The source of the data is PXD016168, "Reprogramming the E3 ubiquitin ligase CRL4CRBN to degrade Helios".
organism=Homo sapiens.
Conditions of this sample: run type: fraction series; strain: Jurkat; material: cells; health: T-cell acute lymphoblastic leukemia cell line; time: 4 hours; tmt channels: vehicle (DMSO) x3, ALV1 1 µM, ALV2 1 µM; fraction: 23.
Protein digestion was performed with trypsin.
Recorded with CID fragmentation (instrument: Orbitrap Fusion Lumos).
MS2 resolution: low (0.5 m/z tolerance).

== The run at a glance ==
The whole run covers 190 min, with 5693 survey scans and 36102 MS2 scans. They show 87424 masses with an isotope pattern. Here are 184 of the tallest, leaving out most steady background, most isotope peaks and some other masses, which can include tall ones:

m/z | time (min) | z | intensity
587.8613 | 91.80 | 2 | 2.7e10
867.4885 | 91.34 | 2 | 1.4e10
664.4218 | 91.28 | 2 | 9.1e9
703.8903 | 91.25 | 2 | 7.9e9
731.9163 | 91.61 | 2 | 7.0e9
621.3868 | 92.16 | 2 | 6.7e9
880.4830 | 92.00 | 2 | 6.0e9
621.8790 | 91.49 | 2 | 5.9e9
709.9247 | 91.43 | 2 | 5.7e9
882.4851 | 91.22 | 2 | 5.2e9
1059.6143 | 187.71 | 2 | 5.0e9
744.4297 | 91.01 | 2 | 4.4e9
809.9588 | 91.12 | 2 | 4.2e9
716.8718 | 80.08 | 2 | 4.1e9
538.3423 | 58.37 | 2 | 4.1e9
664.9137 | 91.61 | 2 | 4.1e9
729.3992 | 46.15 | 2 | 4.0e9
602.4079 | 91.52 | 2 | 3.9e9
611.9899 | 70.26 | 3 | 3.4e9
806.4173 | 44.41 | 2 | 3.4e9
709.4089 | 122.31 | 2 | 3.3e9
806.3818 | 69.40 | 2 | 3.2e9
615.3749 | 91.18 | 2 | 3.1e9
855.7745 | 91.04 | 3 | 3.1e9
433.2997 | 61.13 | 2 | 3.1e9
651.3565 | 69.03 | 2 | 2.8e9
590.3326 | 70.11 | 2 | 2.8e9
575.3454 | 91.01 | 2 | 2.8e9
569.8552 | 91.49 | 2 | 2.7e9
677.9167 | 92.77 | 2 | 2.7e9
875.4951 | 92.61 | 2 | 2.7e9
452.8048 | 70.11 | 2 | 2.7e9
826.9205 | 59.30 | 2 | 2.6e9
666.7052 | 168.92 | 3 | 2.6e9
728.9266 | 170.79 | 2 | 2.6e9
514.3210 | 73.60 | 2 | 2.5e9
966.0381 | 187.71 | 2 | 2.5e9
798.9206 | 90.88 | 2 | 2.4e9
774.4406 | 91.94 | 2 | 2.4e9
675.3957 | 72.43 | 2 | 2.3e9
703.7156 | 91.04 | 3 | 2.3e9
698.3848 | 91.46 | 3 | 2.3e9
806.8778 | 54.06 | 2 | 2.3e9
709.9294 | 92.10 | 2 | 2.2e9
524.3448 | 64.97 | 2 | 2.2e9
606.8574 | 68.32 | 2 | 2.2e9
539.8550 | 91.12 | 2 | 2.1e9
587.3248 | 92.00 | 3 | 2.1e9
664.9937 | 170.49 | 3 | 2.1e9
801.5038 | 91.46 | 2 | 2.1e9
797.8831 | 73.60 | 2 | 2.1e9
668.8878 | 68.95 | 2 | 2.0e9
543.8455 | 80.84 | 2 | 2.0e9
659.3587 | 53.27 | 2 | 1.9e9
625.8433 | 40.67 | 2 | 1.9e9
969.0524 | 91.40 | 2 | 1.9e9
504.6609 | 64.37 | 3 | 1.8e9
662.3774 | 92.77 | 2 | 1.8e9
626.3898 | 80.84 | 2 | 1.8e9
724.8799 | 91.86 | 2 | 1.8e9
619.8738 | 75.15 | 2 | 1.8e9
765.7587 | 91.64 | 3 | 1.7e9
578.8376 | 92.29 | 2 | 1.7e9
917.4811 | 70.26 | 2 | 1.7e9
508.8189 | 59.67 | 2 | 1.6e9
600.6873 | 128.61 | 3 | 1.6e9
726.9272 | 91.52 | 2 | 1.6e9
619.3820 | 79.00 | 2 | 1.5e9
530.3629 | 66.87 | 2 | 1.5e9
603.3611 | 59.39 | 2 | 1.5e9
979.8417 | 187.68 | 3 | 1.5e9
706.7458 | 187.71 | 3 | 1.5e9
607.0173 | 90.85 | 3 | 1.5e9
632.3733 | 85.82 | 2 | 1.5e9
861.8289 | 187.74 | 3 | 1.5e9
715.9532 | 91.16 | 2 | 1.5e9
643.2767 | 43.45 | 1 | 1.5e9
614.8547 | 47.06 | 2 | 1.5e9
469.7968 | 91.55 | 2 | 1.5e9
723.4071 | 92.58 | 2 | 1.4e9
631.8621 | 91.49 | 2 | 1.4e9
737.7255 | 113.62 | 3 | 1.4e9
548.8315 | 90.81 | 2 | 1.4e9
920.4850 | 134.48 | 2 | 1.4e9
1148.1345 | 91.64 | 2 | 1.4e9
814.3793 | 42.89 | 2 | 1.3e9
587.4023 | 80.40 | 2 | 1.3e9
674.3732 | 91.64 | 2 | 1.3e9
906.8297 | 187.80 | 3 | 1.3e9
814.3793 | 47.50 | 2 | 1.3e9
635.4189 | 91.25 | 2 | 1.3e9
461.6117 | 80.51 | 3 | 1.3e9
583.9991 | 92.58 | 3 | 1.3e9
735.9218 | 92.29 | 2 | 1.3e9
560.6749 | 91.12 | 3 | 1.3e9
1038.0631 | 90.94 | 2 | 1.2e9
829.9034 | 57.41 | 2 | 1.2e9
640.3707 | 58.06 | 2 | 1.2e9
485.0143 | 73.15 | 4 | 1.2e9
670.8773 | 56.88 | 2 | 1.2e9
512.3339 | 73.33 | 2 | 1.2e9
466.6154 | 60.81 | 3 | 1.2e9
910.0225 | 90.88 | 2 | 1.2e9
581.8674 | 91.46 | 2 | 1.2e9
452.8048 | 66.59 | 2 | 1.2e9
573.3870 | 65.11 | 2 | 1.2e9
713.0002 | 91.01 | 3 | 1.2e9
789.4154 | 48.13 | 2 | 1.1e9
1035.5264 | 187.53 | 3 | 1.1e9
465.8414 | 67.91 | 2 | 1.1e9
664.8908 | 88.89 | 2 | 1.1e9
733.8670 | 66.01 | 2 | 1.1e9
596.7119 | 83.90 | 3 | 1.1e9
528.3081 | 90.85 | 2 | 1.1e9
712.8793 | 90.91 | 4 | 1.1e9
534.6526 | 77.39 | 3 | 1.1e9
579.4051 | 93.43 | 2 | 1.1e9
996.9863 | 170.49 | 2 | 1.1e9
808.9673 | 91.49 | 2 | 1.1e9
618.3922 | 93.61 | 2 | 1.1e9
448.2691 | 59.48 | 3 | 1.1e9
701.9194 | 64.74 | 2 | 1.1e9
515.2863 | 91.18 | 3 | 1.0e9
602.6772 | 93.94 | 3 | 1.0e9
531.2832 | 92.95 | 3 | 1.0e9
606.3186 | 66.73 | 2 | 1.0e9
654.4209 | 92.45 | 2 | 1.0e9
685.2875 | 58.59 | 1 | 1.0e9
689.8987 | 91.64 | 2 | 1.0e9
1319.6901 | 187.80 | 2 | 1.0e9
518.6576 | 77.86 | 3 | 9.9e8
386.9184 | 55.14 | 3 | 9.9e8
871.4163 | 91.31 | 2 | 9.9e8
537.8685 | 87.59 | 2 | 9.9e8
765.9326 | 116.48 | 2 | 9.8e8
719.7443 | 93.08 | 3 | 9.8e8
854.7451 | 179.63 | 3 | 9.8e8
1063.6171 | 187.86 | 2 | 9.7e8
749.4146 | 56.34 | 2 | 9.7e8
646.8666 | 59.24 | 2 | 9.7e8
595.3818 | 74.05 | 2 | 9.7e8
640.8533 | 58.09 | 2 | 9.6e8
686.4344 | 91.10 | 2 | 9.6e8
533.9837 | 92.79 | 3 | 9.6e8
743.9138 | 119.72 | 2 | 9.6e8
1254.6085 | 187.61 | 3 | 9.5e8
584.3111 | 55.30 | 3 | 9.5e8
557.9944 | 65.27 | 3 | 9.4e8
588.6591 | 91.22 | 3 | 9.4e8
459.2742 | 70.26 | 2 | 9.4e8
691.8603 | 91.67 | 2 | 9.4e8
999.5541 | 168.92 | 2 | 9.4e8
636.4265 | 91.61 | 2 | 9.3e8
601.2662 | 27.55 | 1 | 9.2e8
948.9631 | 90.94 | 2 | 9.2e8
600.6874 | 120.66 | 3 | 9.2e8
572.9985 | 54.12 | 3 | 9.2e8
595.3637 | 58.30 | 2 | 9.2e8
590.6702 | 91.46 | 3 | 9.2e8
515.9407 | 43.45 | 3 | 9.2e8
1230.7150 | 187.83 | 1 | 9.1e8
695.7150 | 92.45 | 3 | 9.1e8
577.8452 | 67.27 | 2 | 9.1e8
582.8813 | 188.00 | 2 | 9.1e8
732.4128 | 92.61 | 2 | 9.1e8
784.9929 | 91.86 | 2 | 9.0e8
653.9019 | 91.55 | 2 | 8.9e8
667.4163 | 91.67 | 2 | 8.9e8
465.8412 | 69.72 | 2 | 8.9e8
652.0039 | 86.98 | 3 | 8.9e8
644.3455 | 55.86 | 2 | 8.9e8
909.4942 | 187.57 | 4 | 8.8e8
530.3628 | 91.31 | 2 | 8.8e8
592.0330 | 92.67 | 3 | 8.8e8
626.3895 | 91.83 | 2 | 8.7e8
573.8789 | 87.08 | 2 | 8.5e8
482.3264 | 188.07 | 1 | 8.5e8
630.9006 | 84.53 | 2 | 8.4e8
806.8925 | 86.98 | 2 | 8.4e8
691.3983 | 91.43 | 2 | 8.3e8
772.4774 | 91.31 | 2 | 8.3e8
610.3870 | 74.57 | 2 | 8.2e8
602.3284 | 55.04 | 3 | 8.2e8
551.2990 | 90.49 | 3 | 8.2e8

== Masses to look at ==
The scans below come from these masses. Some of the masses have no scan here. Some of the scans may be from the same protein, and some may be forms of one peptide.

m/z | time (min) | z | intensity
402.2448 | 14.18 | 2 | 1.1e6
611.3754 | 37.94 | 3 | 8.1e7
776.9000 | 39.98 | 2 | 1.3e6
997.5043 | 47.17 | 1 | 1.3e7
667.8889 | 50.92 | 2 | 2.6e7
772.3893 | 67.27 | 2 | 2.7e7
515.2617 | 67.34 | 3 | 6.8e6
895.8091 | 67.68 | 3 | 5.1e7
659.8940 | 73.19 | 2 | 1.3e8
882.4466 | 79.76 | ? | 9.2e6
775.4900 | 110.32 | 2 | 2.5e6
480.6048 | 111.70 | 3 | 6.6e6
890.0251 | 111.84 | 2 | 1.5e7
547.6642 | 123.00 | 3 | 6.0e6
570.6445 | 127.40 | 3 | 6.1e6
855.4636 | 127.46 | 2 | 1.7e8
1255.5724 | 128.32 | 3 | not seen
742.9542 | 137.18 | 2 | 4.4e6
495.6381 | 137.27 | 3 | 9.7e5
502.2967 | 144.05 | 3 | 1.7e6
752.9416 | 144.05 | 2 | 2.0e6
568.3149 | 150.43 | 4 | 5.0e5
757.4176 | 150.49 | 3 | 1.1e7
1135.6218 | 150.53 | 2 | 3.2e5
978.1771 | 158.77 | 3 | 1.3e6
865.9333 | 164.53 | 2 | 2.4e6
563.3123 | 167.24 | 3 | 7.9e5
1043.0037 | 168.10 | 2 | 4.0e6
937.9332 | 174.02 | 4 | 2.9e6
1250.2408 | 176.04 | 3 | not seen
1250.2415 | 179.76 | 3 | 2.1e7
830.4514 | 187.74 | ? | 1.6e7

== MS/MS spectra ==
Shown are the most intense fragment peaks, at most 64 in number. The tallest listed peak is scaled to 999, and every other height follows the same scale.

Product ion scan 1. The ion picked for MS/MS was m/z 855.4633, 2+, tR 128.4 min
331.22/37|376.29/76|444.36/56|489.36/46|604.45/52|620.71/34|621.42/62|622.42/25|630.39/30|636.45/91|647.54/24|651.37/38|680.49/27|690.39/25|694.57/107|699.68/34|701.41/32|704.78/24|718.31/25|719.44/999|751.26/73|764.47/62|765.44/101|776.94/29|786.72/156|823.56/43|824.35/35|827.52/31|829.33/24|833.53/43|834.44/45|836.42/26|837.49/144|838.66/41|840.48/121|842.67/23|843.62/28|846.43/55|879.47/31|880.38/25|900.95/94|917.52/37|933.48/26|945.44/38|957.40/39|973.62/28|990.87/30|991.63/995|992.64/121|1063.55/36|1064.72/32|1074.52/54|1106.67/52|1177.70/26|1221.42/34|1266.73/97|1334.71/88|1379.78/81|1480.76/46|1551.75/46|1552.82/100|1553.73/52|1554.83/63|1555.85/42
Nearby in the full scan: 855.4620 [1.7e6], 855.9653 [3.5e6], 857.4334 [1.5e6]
Peaks accounted for: b1 = 331.22; y1 = 376.29; b2 = 444.36; y2 = 489.36; b3 = 604.45; y3 = 636.45; y9²⁺ = 690.39; b4-H2O = 701.41; b4 = 719.44; y4 = 765.44; a6 = 917.52; b6 = 945.44; y6-H2O = 973.62; y6 = 991.63; y6+i = 992.64; b7 = 1074.52; y7 = 1106.67; y8 = 1266.73; b9 = 1334.71; y9 = 1379.78
Possible identities:
1. (+229.16)-TIC(+57.02)DPEEFLK(+229.16) | high, 99%

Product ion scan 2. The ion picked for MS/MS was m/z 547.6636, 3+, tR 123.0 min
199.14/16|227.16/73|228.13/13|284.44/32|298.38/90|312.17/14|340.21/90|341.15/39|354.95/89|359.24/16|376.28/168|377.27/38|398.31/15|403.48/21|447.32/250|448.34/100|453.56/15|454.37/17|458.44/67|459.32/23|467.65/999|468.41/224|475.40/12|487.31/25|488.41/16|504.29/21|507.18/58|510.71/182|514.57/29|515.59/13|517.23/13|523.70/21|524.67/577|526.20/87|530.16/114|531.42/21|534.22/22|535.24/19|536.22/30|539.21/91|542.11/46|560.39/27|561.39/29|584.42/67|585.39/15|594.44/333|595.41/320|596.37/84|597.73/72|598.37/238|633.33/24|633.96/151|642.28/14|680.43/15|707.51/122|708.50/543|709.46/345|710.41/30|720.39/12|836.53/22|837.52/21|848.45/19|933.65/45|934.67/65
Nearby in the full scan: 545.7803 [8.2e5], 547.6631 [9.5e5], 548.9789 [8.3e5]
Peaks accounted for: b3²⁺ = 298.38; b4²⁺ = 354.95; y1 = 376.28; y1+i = 377.27; b5²⁺ = 403.48; y2 = 447.32; y2+i = 448.34; y6²⁺ or b6²⁺ = 467.65; b7²⁺ = 524.67; y3 = 594.44; y4 = 707.51; b4 = 708.50; y5 = 836.53; y6 = 933.65; b6 = 934.67
Possible identities:
1. (+229.16)-EVHLPEIFAK(+229.16) | high, 99%

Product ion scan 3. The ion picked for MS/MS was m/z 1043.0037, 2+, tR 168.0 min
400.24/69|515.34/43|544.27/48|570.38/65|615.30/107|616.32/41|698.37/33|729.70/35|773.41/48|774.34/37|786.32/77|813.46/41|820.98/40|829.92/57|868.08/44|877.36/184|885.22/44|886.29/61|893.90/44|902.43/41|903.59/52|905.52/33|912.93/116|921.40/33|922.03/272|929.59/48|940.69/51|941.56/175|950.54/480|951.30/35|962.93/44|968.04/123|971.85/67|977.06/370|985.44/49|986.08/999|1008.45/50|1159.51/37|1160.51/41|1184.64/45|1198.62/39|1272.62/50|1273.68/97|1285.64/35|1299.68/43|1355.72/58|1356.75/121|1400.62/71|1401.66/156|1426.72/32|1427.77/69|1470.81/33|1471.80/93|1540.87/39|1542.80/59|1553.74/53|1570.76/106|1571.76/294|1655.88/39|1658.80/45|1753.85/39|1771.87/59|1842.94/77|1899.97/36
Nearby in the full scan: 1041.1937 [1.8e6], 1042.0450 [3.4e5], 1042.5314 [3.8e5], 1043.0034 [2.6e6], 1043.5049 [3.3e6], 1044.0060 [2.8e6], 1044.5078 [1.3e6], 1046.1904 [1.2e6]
Peaks accounted for: y6 = 515.34; b5 = 544.27; b6 = 615.30; b6+i = 616.32; b8 = 773.41; y9 = 813.46; b9 = 902.43; b11 = 1159.51; b12 = 1272.62; b13 = 1400.62; y15 = 1470.81; a15 = 1542.80; b15-NH3 = 1553.74; b15 = 1570.76; b17-NH3 = 1753.85
Possible identities:
1. DDAELAGTEEQLQGLSLAGAP | fairly high, 90%

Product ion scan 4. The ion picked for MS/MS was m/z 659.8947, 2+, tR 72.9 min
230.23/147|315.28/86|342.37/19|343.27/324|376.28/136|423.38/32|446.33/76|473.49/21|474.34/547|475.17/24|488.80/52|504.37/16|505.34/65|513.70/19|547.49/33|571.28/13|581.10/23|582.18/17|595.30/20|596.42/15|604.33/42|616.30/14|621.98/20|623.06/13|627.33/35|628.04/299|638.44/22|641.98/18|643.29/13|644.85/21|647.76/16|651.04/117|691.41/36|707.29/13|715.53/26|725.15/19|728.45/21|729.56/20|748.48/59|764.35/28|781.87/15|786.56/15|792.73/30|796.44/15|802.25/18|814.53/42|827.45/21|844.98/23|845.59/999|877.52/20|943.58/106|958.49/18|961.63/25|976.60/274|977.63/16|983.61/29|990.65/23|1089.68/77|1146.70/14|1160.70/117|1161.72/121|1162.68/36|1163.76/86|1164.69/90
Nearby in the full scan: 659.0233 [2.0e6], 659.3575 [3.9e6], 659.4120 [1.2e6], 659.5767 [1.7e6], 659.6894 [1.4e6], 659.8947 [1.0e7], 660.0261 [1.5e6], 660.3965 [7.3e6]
Peaks accounted for: a1 = 315.28; b1 = 343.27; y1 = 376.28; y6²⁺ = 423.38; a2 = 446.33; b2 = 474.34; b2+i = 475.17; y7²⁺ = 488.80; y2 = 505.34; y3 = 604.33; precursor-H2O²⁺ = 651.04; y4 = 691.41; b5 = 715.53; y5 = 748.48; b6 = 814.53; y6-H2O = 827.45; y6 = 845.59; b7 = 943.58; y7 = 976.60; y7+i = 977.63
Possible identities:
1. (+229.16)-LMPGSVEK(+229.16) | high, 99%

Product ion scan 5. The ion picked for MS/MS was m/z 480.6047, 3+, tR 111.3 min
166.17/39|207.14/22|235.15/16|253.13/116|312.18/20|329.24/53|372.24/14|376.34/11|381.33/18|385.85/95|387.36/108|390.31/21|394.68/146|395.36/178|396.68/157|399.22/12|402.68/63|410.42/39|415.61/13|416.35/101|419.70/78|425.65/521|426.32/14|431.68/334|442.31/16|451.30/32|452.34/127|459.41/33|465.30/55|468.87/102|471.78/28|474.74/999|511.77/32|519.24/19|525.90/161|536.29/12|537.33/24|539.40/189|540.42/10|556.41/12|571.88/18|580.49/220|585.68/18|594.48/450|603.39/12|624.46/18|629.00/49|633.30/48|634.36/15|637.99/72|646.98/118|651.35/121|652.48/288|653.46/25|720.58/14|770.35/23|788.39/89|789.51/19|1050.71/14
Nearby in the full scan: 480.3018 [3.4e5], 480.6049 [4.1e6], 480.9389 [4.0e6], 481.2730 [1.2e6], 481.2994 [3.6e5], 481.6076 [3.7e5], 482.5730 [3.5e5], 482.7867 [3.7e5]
Peaks accounted for: y1 = 166.17; y2 = 253.13; b1 = 329.24; y6-H2O²⁺ = 385.85; y3 = 390.31; y6²⁺ = 394.68; b5²⁺ = 395.36; b8³⁺ = 396.68; b9³⁺ = 425.65; b2 = 426.32; y7²⁺ = 451.30; b6²⁺ = 452.34; precursor-H2O³⁺ = 474.74; b7²⁺ = 525.90; y4 = 537.33; b3 = 539.40; b3+i = 540.42; b8²⁺ = 594.48; b9-H2O²⁺ = 629.00; y5-H2O = 633.30; y5-H2O+i = 634.36; b9²⁺ = 637.99; y5 = 651.35; b4 = 652.48; b4+i = 653.46; y6-H2O = 770.35; y6 = 788.39
Possible identities:
1. (+229.16)-VPLLHNFHSF | high, 99%

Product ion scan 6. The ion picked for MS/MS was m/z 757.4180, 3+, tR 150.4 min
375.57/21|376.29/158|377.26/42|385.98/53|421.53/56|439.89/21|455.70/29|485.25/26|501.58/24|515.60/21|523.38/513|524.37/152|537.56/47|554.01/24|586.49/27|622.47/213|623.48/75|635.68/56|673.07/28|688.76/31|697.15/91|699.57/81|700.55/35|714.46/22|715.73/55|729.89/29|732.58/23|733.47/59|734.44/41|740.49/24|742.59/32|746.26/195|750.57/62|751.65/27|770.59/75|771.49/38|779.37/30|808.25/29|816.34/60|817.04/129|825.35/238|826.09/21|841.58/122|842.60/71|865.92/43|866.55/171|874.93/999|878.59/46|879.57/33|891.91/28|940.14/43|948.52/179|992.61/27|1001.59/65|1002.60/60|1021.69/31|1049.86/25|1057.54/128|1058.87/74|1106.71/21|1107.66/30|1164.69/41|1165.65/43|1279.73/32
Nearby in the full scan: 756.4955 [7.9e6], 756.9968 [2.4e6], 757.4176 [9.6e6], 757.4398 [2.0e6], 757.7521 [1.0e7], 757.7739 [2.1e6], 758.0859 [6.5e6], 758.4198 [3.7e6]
Peaks accounted for: y1 = 376.29; y1+i = 377.26; y2 = 523.38; y2+i = 524.37; b4 = 586.49; y3 = 622.47; y3+i = 623.48; b11²⁺ = 697.15; b5 = 699.57; b5+i = 700.55; y4-NH3 = 733.47; y4 = 750.57; y4+i = 751.65; b6 = 770.59; b6+i = 771.49; b13²⁺ = 825.35; b7 = 841.58; b7+i = 842.60; b14²⁺ = 874.93; y5 = 878.59; y5+i = 879.57; y6 = 992.61; b8 = 1001.59; y7 = 1106.71; b9 = 1164.69
Possible identities:
1. (+229.16)-AIATLAAC(+57.02)YNNQQVFK(+229.16) | high, 99%

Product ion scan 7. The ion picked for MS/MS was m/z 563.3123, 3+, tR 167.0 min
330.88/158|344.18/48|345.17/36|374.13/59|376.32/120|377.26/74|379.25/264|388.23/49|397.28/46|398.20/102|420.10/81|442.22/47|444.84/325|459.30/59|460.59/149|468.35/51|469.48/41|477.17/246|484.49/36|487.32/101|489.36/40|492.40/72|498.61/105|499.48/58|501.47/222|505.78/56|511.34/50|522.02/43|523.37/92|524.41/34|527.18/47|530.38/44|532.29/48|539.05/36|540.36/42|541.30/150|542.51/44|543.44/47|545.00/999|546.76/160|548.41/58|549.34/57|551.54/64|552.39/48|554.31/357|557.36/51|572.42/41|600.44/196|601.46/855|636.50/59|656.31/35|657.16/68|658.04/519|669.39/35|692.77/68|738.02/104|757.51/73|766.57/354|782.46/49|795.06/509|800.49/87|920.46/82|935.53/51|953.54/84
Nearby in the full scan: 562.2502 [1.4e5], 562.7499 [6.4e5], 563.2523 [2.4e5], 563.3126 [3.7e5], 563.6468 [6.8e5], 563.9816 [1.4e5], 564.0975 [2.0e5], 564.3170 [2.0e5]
Peaks accounted for: y3²⁺ = 330.88; b7²⁺ = 344.18; b4 = 374.13; y1 = 376.32; y4²⁺ = 379.25; y5²⁺ = 444.84; b5 = 487.32; y6²⁺ = 501.47; y2 = 523.37; y2+i = 524.41; y7²⁺ = 545.00; b6 = 600.44; y8²⁺ = 601.46; y9²⁺ = 658.04; b7-H2O = 669.39; y10²⁺ = 738.02; y4 = 757.51; y11²⁺ = 766.57; b8-H2O = 782.46; y12²⁺ = 795.06; b8 = 800.49
Possible identities:
1. VGGC(+57.02)LLSLMPHFK(+229.16) | high, 99%

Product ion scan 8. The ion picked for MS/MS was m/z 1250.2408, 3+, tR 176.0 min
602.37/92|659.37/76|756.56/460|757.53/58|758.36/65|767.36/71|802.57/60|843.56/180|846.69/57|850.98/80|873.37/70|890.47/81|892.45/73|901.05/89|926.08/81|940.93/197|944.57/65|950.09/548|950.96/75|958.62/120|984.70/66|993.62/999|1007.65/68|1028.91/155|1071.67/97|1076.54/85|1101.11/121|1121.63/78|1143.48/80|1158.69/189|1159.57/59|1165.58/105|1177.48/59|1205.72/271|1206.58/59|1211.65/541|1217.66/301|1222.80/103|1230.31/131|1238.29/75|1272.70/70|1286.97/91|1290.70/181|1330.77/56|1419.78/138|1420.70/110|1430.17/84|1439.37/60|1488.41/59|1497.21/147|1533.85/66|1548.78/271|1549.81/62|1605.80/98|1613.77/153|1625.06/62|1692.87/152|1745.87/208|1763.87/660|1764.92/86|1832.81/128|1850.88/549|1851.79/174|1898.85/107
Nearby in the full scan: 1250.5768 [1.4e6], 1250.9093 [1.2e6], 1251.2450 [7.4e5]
Peaks accounted for: y3 = 602.37; y4 = 659.37; y5 = 756.56; y5+i = 757.53; y12²⁺ = 767.36; y6 = 843.56; y13²⁺ = 850.98; b6 = 890.47; y15-H3PO4²⁺ = 901.05; b16²⁺ = 926.08; y15²⁺ = 950.09; y7 = 958.62; y16-H2O²⁺ = 984.70; y16²⁺ = 993.62; y17²⁺ = 1028.91; y8 = 1071.67; b8 = 1076.54; y19²⁺ = 1101.11; y9 = 1158.69; y20²⁺ or b21-H3PO4²⁺ = 1165.58; b21-H2O²⁺ = 1205.72; precursor-H3PO4³⁺ = 1217.66; y21²⁺ = 1230.31; b10-H2O = 1272.70; y22²⁺ or b22-H2O²⁺ = 1286.97; b10 = 1290.70; b23-H2O²⁺ = 1330.77; b11 = 1419.78; b11+i = 1420.70; y25²⁺ = 1430.17; b26-H2O²⁺ = 1488.41; y12 = 1533.85; b12 = 1548.78; b12+i = 1549.81; b13 = 1605.80; b29-H2O²⁺ = 1613.77; y28²⁺ = 1625.06; b14 = 1692.87; b15-H2O = 1745.87; b15 = 1763.87; b15+i = 1764.92; b16-H2O = 1832.81; b16 = 1850.88; b16+i = 1851.79; y15 = 1898.85
Possible identities:
1. (+229.16)-ALSEEMADTLEEGSASPTS(+79.97)PDYSLDSPGPEK(+229.16) | fairly high, 95%

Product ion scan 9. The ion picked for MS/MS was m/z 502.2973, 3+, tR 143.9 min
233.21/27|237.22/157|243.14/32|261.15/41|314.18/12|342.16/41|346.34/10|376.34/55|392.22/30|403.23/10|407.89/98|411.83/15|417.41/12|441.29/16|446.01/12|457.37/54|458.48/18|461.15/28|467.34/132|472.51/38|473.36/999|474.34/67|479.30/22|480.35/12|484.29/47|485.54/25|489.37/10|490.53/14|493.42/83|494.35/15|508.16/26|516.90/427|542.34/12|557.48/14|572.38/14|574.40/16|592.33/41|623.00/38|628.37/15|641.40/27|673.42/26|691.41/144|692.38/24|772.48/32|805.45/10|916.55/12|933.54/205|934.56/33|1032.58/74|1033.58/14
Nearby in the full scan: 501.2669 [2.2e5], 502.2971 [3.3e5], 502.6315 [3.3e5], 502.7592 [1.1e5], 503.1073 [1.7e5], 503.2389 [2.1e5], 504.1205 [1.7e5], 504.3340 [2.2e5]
Peaks accounted for: a2 = 233.21; y2²⁺ = 237.22; b2-H2O = 243.14; b2 = 261.15; y1 = 376.34; b3 = 392.22; y5²⁺ = 407.89; y6²⁺ = 457.37; b4-H2O = 461.15; b8²⁺ = 467.34; y2 = 473.36; y2+i = 474.34; b4 = 479.30; b9²⁺ = 516.90; b5 = 592.33; y9²⁺ = 623.00; b6-H2O = 673.42; b6 = 691.41; b6+i = 692.38; b7 = 805.45; b8 = 933.54; b8+i = 934.56; b9 = 1032.58; b9+i = 1033.58
Possible identities:
1. FLMSLVNQVPK(+229.16) | high, 99%

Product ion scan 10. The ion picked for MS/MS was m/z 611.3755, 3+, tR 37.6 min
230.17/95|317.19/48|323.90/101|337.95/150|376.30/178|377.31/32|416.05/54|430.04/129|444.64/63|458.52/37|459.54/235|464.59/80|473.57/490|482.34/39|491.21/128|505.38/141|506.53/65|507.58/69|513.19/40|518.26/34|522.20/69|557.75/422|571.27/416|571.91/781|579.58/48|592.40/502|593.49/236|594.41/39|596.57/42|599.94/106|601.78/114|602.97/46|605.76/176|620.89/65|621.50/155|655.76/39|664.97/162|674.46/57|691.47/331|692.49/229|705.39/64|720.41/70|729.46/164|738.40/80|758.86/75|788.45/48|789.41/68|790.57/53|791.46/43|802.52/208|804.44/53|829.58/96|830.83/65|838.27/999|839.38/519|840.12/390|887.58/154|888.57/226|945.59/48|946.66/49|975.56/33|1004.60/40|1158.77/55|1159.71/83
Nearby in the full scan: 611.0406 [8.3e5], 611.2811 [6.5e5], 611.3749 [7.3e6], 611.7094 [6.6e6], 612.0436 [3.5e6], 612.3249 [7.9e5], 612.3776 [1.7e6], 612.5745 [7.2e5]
Peaks accounted for: b1 = 317.19; b2²⁺ = 337.95; y1 = 376.30; y1+i = 377.31; b4²⁺ = 430.04; b5-H2O²⁺ = 464.59; b5²⁺ = 473.57; y2 = 505.38; y2+i = 506.53; b7²⁺ = 571.27; y3 = 592.40; y3+i = 593.49; precursor-H2O³⁺ = 605.76; b8²⁺ = 620.89; y4 = 691.47; y6 = 887.58; b5 = 945.59; y9 = 1158.77
Possible identities:
1. (+229.16)-SK(+229.16)PSSPVVSEK(+229.16) | high, 99%

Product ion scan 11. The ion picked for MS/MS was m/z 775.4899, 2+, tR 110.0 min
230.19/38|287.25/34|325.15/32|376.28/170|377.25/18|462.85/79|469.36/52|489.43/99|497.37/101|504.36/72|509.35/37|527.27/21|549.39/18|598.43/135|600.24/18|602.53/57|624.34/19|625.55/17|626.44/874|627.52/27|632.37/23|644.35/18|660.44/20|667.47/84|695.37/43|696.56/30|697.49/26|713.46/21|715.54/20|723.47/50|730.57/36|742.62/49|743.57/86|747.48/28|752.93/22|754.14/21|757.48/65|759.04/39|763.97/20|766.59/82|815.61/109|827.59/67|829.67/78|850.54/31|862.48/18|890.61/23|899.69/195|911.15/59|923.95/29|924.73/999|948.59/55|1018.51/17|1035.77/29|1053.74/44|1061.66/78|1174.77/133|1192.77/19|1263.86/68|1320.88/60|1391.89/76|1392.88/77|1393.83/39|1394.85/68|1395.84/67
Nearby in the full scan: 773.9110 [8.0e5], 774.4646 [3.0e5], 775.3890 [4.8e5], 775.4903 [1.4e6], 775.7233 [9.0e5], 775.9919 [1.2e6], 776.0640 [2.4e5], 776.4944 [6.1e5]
Peaks accounted for: b1 = 287.25; y1 = 376.28; y1+i = 377.25; y6²⁺ = 462.85; a3 = 469.36; y2 = 489.43; b3 = 497.37; a4 = 598.43; y3 = 602.53; b4 = 626.44; b4+i = 627.52; y4-NH3 = 713.46; b5 = 723.47; y4 = 730.57; precursor-H2O²⁺ = 766.59; y5 = 827.59; y6 = 924.73; b7 = 948.59; y7-H2O = 1035.77; y7 = 1053.74; b8 = 1061.66; b9 = 1174.77; y9 = 1263.86
Possible identities:
1. (+229.16)-GPLEPPQIIK(+229.16) | high, 99%

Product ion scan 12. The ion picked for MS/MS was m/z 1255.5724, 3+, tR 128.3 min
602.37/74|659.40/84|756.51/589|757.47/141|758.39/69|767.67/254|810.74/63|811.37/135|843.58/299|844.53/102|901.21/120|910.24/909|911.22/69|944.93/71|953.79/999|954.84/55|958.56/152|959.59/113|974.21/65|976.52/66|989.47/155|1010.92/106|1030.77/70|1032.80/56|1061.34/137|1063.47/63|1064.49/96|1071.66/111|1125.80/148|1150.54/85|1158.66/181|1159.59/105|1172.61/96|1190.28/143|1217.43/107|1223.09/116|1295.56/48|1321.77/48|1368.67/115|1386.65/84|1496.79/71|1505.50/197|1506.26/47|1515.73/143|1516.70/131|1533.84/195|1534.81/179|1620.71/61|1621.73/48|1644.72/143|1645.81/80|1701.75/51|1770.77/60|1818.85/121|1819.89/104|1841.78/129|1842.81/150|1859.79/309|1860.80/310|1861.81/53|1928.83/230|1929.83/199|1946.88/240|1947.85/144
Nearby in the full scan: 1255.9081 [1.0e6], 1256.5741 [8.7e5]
Against scan 8, this peptide measures about 15.99 Da heavier. Shared peaks include that scan's y4, y5, y6, y7, y8, y9, y12 and y12²⁺.
Peaks accounted for: y3 = 602.37; y4 = 659.40; y5 = 756.51; y5+i = 757.47; y12²⁺ = 767.67; y6 = 843.58; y6+i = 844.53; y15-H2O²⁺ = 901.21; y15²⁺ = 910.24; y16²⁺ = 953.79; y7 = 958.56; y7+i = 959.59; b16²⁺ = 974.21; y17²⁺ = 989.47; y18²⁺ = 1032.80; y19²⁺ = 1061.34; y8 = 1071.66; y20²⁺ = 1125.80; y9 = 1158.66; y9+i = 1159.59; b8 = 1172.61; y21²⁺ = 1190.28; y10 = 1321.77; b10-H2O = 1368.67; b10 = 1386.65; b26²⁺ = 1505.50; b11 = 1515.73; b11+i = 1516.70; y12 = 1533.84; y12+i = 1534.81; y13 = 1620.71; b12 = 1644.72; b12+i = 1645.81; b13 = 1701.75; b14-H2O = 1770.77; y15 = 1818.85; y15+i = 1819.89; b15 = 1859.79; b15+i = 1860.80; b16-H2O = 1928.83; b16-H2O+i = 1929.83; b16 = 1946.88; b16+i = 1947.85
Possible identities:
1. (+229.16)-ALS(+79.97)EEM(+15.99)ADTLEEGSASPTSPDYSLDSPGPEK(+229.16) | fairly high, 85%

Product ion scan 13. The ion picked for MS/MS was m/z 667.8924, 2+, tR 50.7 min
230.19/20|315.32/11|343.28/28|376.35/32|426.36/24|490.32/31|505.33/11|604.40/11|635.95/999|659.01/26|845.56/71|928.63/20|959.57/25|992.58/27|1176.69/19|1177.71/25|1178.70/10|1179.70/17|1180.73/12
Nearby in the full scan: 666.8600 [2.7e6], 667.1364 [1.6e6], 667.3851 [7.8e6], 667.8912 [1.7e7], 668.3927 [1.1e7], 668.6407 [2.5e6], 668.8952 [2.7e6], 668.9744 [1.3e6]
Against scan 4, the neutral mass is about 16.00 Da heavier. Shared peaks include scan 4's b1, y1, y2, y3 and y6. Moved by the same mass: that scan's b2 to 490.32, b7 to 959.57, y7 to 992.58.
Peaks accounted for: a1 = 315.32; b1 = 343.28; y1 = 376.35; b2 = 490.32; y2 = 505.33; y3 = 604.40; precursor-H2O²⁺ = 659.01; y6 = 845.56; b7 = 959.57; y7 = 992.58
Possible identities:
1. (+229.16)-LM(+15.99)PGSVEK(+229.16) | fairly high, 90%

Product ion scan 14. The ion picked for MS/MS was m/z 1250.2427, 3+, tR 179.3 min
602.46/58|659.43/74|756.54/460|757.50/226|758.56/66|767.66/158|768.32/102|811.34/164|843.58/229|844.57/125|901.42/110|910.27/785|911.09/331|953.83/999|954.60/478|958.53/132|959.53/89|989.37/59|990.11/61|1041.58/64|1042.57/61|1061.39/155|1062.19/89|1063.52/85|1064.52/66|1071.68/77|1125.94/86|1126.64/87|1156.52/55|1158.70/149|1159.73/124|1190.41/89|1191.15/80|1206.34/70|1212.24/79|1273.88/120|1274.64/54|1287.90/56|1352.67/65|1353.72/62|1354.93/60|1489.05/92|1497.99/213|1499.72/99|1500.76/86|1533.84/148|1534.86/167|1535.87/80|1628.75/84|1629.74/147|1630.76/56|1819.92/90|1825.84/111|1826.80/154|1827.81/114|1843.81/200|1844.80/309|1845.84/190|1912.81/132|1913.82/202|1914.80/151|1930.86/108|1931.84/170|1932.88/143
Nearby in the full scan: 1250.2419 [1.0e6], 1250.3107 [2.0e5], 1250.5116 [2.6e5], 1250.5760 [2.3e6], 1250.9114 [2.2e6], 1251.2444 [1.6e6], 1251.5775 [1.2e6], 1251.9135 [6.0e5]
The same precursor as scan 8, but 3 min later. A modification may sit on another residue here, which would move the fragments between the two sites. The peaks in common include that scan's y4, y5, y6, y7, y8, y9, y12 and y12²⁺.
Peaks accounted for: y3 = 602.46; y4 = 659.43; y5 = 756.54; y5+i = 757.50; y12²⁺ = 767.66; y6 = 843.58; y6+i = 844.57; y15²⁺ = 910.27; y16²⁺ = 953.83; y7 = 958.53; y7+i = 959.53; y17²⁺ = 989.37; b7 = 1041.58; y19²⁺ = 1061.39; y8 = 1071.68; y20²⁺ = 1125.94; b8 = 1156.52; y9 = 1158.70; y9+i = 1159.73; y21²⁺ = 1190.41; b10-H2O = 1352.67; b10-H2O+i = 1353.72; b11 = 1499.72; b11+i = 1500.76; y12 = 1533.84; y12+i = 1534.86; b12 = 1628.75; b15-H2O = 1825.84; b15-H2O+i = 1826.80; b15 = 1843.81; b16 = 1930.86
Possible identities:
1. (+229.16)-ALS(+79.97)EEMADTLEEGSASPTSPDYSLDSPGPEK(+229.16) | fairly high, 85%

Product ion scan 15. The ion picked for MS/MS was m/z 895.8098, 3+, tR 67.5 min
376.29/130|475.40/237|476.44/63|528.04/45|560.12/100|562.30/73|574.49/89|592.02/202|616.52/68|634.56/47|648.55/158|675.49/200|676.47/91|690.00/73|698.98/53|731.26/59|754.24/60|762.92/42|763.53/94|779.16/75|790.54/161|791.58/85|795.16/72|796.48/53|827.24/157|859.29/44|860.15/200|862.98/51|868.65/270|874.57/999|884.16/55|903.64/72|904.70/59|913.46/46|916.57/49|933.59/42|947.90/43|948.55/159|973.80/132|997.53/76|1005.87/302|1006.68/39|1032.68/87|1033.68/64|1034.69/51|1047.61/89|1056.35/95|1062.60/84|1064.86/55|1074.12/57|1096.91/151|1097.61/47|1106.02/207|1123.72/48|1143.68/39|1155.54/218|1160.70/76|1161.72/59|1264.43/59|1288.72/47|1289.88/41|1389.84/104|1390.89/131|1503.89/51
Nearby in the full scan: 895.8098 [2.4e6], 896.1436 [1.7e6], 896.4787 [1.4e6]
Peaks accounted for: -
Possible identities: no reliable match

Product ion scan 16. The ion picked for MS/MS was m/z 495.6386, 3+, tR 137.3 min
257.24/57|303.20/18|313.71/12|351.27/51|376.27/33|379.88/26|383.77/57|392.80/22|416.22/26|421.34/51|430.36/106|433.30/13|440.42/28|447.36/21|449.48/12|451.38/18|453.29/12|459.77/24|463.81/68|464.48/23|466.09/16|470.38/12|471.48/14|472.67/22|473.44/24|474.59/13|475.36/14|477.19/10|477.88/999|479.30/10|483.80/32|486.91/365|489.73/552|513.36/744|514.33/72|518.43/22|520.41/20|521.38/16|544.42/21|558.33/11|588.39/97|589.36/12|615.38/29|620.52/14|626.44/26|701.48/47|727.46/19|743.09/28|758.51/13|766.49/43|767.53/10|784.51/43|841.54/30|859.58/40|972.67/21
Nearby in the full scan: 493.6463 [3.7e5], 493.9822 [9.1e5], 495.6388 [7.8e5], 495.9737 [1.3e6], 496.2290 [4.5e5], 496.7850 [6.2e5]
Peaks accounted for: y5²⁺ = 257.24; b6²⁺ = 379.88; y8-H2O²⁺ = 383.77; y8²⁺ = 392.80; y4 = 416.22; b7-H2O²⁺ = 421.34; b7²⁺ = 430.36; a3 = 447.36; b8-H2O²⁺ = 477.88; b8²⁺ = 486.91; precursor-H2O³⁺ = 489.73; y5 = 513.36; y5+i = 514.33; b4 = 588.39; b4+i = 589.36; y6 = 626.44; b5 = 701.48; y7 = 727.46; b6 = 758.51; y8-H2O = 766.49; y8-H2O+i = 767.53; y8 = 784.51; b7-H2O = 841.54; b7 = 859.58; b8 = 972.67
Possible identities:
1. (+229.16)-SASLLGTLPIGAR | high, 99%

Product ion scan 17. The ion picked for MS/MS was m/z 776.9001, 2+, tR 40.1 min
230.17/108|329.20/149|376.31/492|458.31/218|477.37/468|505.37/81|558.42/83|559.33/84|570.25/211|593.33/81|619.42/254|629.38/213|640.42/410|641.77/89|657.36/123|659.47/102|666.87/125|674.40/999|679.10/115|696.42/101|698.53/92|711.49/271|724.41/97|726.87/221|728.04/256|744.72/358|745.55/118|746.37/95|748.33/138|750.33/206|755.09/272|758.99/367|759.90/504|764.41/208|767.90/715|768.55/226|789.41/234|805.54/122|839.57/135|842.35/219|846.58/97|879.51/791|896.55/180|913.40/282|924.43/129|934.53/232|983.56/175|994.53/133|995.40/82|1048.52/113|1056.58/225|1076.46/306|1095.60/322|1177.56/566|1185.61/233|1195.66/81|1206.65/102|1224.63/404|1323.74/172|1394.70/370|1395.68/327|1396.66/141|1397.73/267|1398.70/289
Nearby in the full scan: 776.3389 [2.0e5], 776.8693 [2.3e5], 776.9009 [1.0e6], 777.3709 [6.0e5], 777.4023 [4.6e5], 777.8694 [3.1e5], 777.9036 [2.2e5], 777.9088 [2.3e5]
Peaks accounted for: b1 = 329.20; y1 = 376.31; b2 = 458.31; y2 = 505.37; b3 = 559.33; y3 = 619.42; b4 = 674.40; y4 = 748.33; precursor-H2O²⁺ = 767.90; b5 = 805.54; y5 = 879.51; b6 = 934.53; y6 = 994.53; y6+i = 995.40; b7 = 1048.52; y7 = 1095.60; b8 = 1177.56; y8-H2O = 1206.65; y8 = 1224.63
Possible identities:
1. (+229.16)-VETDMENEK(+229.16) | high, 99%

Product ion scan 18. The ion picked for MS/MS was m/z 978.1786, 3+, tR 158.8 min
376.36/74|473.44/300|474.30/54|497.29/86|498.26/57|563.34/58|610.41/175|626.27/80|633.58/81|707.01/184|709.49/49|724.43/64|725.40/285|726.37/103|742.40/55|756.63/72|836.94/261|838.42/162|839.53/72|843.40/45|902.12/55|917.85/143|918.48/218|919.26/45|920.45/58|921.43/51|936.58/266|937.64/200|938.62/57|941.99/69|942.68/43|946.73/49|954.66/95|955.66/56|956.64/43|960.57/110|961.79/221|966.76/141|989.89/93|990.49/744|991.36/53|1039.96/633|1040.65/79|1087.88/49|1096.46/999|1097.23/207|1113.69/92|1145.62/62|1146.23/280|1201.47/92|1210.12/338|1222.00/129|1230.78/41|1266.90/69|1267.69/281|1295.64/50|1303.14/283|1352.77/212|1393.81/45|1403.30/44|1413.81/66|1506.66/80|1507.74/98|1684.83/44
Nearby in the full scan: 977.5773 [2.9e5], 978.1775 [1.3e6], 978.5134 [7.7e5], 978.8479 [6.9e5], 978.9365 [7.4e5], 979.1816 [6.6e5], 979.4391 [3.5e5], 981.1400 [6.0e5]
Peaks accounted for: y1 = 376.36; y2 = 473.44; y2+i = 474.30; b5-H2O = 497.29; y3 = 610.41; b6-NH3 = 626.27; y10²⁺ = 633.58; y11²⁺ = 707.01; y4 = 709.49; b7-H2O = 724.43; b7-NH3 or y18-H2O³⁺ = 725.40; b7 = 742.40; y12²⁺ = 756.63; y13²⁺ = 836.94; b8-NH3 = 838.42; b8-NH3+i = 839.53; y23³⁺ = 902.12; y14²⁺ = 917.85; y7 = 936.58; y7+i = 937.64; b9 = 954.66; b9+i = 955.66; y15²⁺ = 961.79; y16²⁺ = 990.49; y17²⁺ = 1039.96; y18²⁺ = 1096.46; y19²⁺ = 1145.62; y20²⁺ = 1210.12; b23-H2O²⁺ or b23-NH3²⁺ = 1222.00; b23²⁺ = 1230.78; y22²⁺ = 1303.14
Possible identities:
1. QTVADQVLVGSYC(+57.02)VFSNQGGLVHPK(+229.16) | high, 99%

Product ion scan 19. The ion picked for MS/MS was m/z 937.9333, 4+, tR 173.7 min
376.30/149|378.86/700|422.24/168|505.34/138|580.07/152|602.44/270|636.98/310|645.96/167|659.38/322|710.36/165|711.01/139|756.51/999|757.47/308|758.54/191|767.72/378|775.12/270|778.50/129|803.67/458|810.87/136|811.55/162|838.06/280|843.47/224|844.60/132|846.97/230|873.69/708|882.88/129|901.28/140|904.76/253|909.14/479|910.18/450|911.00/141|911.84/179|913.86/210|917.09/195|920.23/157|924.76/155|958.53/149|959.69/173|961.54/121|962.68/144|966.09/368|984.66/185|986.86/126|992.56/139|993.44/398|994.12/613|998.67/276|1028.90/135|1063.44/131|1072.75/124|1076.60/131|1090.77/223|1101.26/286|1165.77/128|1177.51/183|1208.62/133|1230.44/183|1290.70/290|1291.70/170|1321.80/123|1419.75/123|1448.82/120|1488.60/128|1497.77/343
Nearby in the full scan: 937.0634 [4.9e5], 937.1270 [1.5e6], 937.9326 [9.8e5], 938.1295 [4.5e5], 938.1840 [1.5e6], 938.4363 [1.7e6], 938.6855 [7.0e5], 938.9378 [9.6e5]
The same neutral mass as scan 14, at another charge, but 6 min earlier. A modification may sit on another residue here, which would move the fragments between the two sites. Shared peaks include scan 14's y3, y4, y5, y6, y7 and y12²⁺.
Peaks accounted for: y1 = 376.30; y5²⁺ = 378.86; y6²⁺ = 422.24; y2 = 505.34; y9²⁺ = 580.07; y3 = 602.44; y4 = 659.38; y5 = 756.51; y5+i = 757.47; y12²⁺ = 767.72; b13²⁺ = 803.67; y6 = 843.47; y6+i = 844.60; b15-H2O²⁺ = 873.69; precursor-H3PO4⁴⁺ = 913.86; b16-H3PO4²⁺ = 917.09; y7 = 958.53; b7 = 961.54; b16²⁺ = 966.09; y16-H2O²⁺ = 984.66; y16²⁺ = 993.44; y17²⁺ = 1028.90; y18²⁺ = 1072.75; b8 = 1076.60; y19²⁺ = 1101.26; y20²⁺ or b21-H3PO4²⁺ = 1165.77; b9 = 1177.51; b10 = 1290.70; b10+i = 1291.70; y10 = 1321.80; b11 = 1419.75
Possible identities:
1. (+229.16)-ALSEEMADTLEEGSAS(+79.97)PTSPDYSLDSPGPEK(+229.16) | medium, 75%
2. (+229.16)-ALSEEMADTLEEGS(+79.97)ASPTSPDYSLDSPGPEK(+229.16) | very low, 10%
3. (+229.16)-ALSEEMADTLEEGSASPTS(+79.97)PDYSLDSPGPEK(+229.16) | very low, 10%
The fragments leave the site open.

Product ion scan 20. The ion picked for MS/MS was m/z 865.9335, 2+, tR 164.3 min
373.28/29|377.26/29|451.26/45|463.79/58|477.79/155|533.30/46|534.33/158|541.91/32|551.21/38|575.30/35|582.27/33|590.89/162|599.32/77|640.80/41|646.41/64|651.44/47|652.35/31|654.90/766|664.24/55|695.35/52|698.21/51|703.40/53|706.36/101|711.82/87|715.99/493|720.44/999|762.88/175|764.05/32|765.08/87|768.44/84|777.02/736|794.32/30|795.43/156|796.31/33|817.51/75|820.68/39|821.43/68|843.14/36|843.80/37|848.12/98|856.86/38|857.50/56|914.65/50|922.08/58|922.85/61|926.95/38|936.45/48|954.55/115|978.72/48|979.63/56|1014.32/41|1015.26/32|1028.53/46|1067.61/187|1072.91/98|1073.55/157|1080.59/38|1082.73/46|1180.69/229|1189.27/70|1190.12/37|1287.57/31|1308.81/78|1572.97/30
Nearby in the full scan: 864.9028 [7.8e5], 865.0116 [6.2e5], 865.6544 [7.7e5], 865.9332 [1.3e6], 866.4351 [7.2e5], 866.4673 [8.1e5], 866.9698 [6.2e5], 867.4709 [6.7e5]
Peaks accounted for: b6²⁺ = 477.79; y4-H2O = 533.30; b7²⁺ or y4-NH3 = 534.33; y4 = 551.21; b3 = 575.30; b8²⁺ = 590.89; y5-H2O = 646.41; b9²⁺ = 654.90; y5 = 664.24; b4 = 703.40; b10²⁺ = 720.44; b11²⁺ = 777.02; b5 = 817.51; y7 = 914.65; b6-H2O = 936.45; b6 = 954.55; y8 = 1028.53; b7 = 1067.61; b8 = 1180.69; y10 = 1287.57; b9 = 1308.81
Possible identities:
1. (+229.16)-DVMQNHLLQMLC(+57.02) | high, 99%

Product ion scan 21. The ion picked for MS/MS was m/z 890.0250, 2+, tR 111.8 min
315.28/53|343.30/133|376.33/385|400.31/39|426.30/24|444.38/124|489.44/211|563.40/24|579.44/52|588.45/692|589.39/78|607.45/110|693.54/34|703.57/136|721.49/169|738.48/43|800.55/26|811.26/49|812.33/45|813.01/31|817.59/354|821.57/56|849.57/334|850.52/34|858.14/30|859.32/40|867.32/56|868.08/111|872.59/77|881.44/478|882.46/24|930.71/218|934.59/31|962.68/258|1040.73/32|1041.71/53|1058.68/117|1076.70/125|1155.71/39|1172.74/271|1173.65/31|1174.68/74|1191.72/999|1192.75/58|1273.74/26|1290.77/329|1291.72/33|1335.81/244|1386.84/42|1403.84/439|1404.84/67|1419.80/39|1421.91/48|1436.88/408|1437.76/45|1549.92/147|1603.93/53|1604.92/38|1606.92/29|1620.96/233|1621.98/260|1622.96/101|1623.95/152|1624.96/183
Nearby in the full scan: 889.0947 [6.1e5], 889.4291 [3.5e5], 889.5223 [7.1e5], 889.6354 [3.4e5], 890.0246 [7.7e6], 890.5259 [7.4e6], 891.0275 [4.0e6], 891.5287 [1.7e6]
Peaks accounted for: a1 = 315.28; b1 = 343.30; y1 = 376.33; y5-H2O²⁺ = 400.31; b2-H2O = 426.30; b2 = 444.38; y2 = 489.44; a3 = 579.44; y3 = 588.45; b3 = 607.45; a4 = 693.54; y4 = 703.57; b4 = 721.49; y5-NH3 = 800.55; y5 = 817.59; a5 = 821.57; b5 = 849.57; b5+i = 850.52; precursor-H2O²⁺ = 881.44; y6 = 930.71; a6 = 934.59; b6 = 962.68; y7-H2O = 1040.73; y7-NH3 = 1041.71; y7 = 1058.68; b7 = 1076.70; y8-NH3 = 1155.71; y8 = 1172.74; b8-NH3 = 1174.68; b8 = 1191.72; b8+i = 1192.75; b9-NH3 = 1273.74; b9 = 1290.77; b9+i = 1291.72; y9 = 1335.81; b10-NH3 = 1386.84; b10 = 1403.84; b10+i = 1404.84; y10-NH3 = 1419.80; y10 = 1436.88; y10+i = 1437.76
Possible identities:
1. (+229.16)-LTYNQINDVIK(+229.16) | high, 99%

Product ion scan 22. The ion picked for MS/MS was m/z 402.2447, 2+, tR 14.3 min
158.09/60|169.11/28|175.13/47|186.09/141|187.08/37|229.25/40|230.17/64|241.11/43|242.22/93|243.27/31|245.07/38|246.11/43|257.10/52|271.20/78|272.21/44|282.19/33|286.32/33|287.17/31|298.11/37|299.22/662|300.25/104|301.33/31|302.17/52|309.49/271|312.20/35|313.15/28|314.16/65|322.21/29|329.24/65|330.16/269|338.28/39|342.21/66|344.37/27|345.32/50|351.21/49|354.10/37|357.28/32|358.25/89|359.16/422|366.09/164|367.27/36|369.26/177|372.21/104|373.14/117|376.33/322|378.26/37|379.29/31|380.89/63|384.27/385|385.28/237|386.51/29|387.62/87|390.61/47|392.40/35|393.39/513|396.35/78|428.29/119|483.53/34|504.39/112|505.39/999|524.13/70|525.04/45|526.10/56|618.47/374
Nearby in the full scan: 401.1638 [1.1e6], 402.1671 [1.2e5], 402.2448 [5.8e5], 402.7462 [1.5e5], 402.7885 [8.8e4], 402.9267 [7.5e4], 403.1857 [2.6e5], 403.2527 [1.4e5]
Peaks accounted for: -
Possible identities: no peptide assigned

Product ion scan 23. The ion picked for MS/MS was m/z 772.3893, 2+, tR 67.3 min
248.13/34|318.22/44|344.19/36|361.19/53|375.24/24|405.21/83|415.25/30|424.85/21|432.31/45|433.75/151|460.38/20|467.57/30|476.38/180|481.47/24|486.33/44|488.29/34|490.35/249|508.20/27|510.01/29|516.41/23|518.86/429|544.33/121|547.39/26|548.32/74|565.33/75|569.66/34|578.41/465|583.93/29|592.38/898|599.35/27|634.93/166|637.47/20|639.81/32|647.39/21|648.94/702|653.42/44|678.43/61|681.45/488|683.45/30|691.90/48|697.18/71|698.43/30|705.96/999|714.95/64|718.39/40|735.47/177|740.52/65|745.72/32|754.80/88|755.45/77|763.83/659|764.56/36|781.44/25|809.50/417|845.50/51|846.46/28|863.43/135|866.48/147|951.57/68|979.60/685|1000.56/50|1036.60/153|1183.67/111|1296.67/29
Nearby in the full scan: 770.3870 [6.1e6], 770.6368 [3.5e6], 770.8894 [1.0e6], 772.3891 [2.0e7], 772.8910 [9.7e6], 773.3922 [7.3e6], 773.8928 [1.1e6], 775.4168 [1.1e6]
Peaks accounted for: y2 = 248.13; y3-NH3 = 344.19; y3 = 361.19; b2 = 415.25; b6²⁺ = 433.75; b7²⁺ or y4-H2O = 490.35; y4 = 508.20; a3 = 516.41; b8²⁺ = 518.86; b3 = 544.33; y5-H2O = 547.39; y5-NH3 = 548.32; y5 = 565.33; b9²⁺ = 592.38; b10²⁺ = 648.94; a4 = 653.42; y6 = 678.43; b4 = 681.45; b11²⁺ = 705.96; y7-NH3 = 718.39; y7 = 735.47; precursor-H2O²⁺ = 763.83; a5 = 781.44; b5 = 809.50; y8-H2O = 845.50; y8 = 863.43; b6 = 866.48; a7 = 951.57; b7 = 979.60; y9 = 1000.56; b8 = 1036.60; b9 = 1183.67; b10 = 1296.67
Possible identities:
1. (+229.16)-ANEHQGIGFLND | high, 99%

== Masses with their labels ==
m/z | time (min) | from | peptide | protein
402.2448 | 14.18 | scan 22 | unknown | -
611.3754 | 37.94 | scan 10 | (+229.16)-SK(+229.16)PSSPVVSEK(+229.16) | SASH3
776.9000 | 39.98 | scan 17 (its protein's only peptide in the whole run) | (+229.16)-VETDMENEK(+229.16) | ERICH5 (rests on one peptide)
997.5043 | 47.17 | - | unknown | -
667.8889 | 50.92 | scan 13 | (+229.16)-LM(+15.99)PGSVEK(+229.16) | ARHGEF6
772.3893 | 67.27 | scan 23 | (+229.16)-ANEHQGIGFLND | UPF1
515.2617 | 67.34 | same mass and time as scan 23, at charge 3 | (+229.16)-ANEHQGIGFLND | UPF1
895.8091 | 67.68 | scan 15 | unknown | -
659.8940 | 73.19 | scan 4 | (+229.16)-LMPGSVEK(+229.16) | ARHGEF6
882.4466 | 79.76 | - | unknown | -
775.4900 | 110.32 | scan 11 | (+229.16)-GPLEPPQIIK(+229.16) | ARHGEF6
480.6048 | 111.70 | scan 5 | (+229.16)-VPLLHNFHSF | FDFT1
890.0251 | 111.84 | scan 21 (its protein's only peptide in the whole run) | (+229.16)-LTYNQINDVIK(+229.16) | SKA1 (rests on one peptide)
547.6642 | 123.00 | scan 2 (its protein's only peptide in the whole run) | (+229.16)-EVHLPEIFAK(+229.16) | KBTBD8 (rests on one peptide)
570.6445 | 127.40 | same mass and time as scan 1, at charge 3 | (+229.16)-TIC(+57.02)DPEEFLK(+229.16) | ARHGEF6
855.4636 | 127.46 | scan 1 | (+229.16)-TIC(+57.02)DPEEFLK(+229.16) | ARHGEF6
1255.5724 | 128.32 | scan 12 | (+229.16)-ALS(+79.97)EEM(+15.99)ADTLEEGSASPTSPDYSLDSPGPEK(+229.16) | SASH3
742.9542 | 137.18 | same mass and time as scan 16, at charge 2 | (+229.16)-SASLLGTLPIGAR | ZC3H7A
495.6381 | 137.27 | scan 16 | (+229.16)-SASLLGTLPIGAR | ZC3H7A
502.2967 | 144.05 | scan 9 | FLMSLVNQVPK(+229.16) | EIF3F
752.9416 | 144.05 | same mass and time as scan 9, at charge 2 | FLMSLVNQVPK(+229.16) | EIF3F
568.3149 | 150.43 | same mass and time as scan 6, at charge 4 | (+229.16)-AIATLAAC(+57.02)YNNQQVFK(+229.16) | FDFT1
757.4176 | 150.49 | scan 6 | (+229.16)-AIATLAAC(+57.02)YNNQQVFK(+229.16) | FDFT1
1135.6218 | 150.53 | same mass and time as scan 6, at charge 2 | (+229.16)-AIATLAAC(+57.02)YNNQQVFK(+229.16) | FDFT1
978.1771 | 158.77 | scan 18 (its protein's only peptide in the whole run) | QTVADQVLVGSYC(+57.02)VFSNQGGLVHPK(+229.16) | EIF6 (rests on one peptide)
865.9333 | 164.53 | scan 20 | (+229.16)-DVMQNHLLQMLC(+57.02) | G6PD
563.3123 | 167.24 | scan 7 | VGGC(+57.02)LLSLMPHFK(+229.16) | ARHGEF6
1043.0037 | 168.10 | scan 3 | DDAELAGTEEQLQGLSLAGAP | SASH3
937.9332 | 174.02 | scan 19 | (+229.16)-ALSEEMADTLEEGSAS(+79.97)PTSPDYSLDSPGPEK(+229.16) (site uncertain) | SASH3
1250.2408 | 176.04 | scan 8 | (+229.16)-ALSEEMADTLEEGSASPTS(+79.97)PDYSLDSPGPEK(+229.16) | SASH3
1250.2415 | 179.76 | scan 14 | (+229.16)-ALS(+79.97)EEMADTLEEGSASPTSPDYSLDSPGPEK(+229.16) | SASH3
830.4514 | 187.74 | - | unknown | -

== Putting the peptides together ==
- Scans 1, 4, 7, 11 and 13: 4 peptides of Rho guanine nucleotide exchange factor 6 (ARHGEF6, Q15052). These scans cover residues 23-32, 48-55, 316-328 and 578-587 of its 776 residues.
- Scans 3, 8, 10, 12, 14 and 19: 3 peptides of SAM and SH3 domain-containing protein 3 (SASH3, O75995). These scans cover residues 34-44, 95-125 and 360-380 of its 380 residues.
- Scans 5 and 6: 2 peptides of Squalene synthase (FDFT1, P37268). These scans cover residues 94-103 and 296-311 of its 417 residues.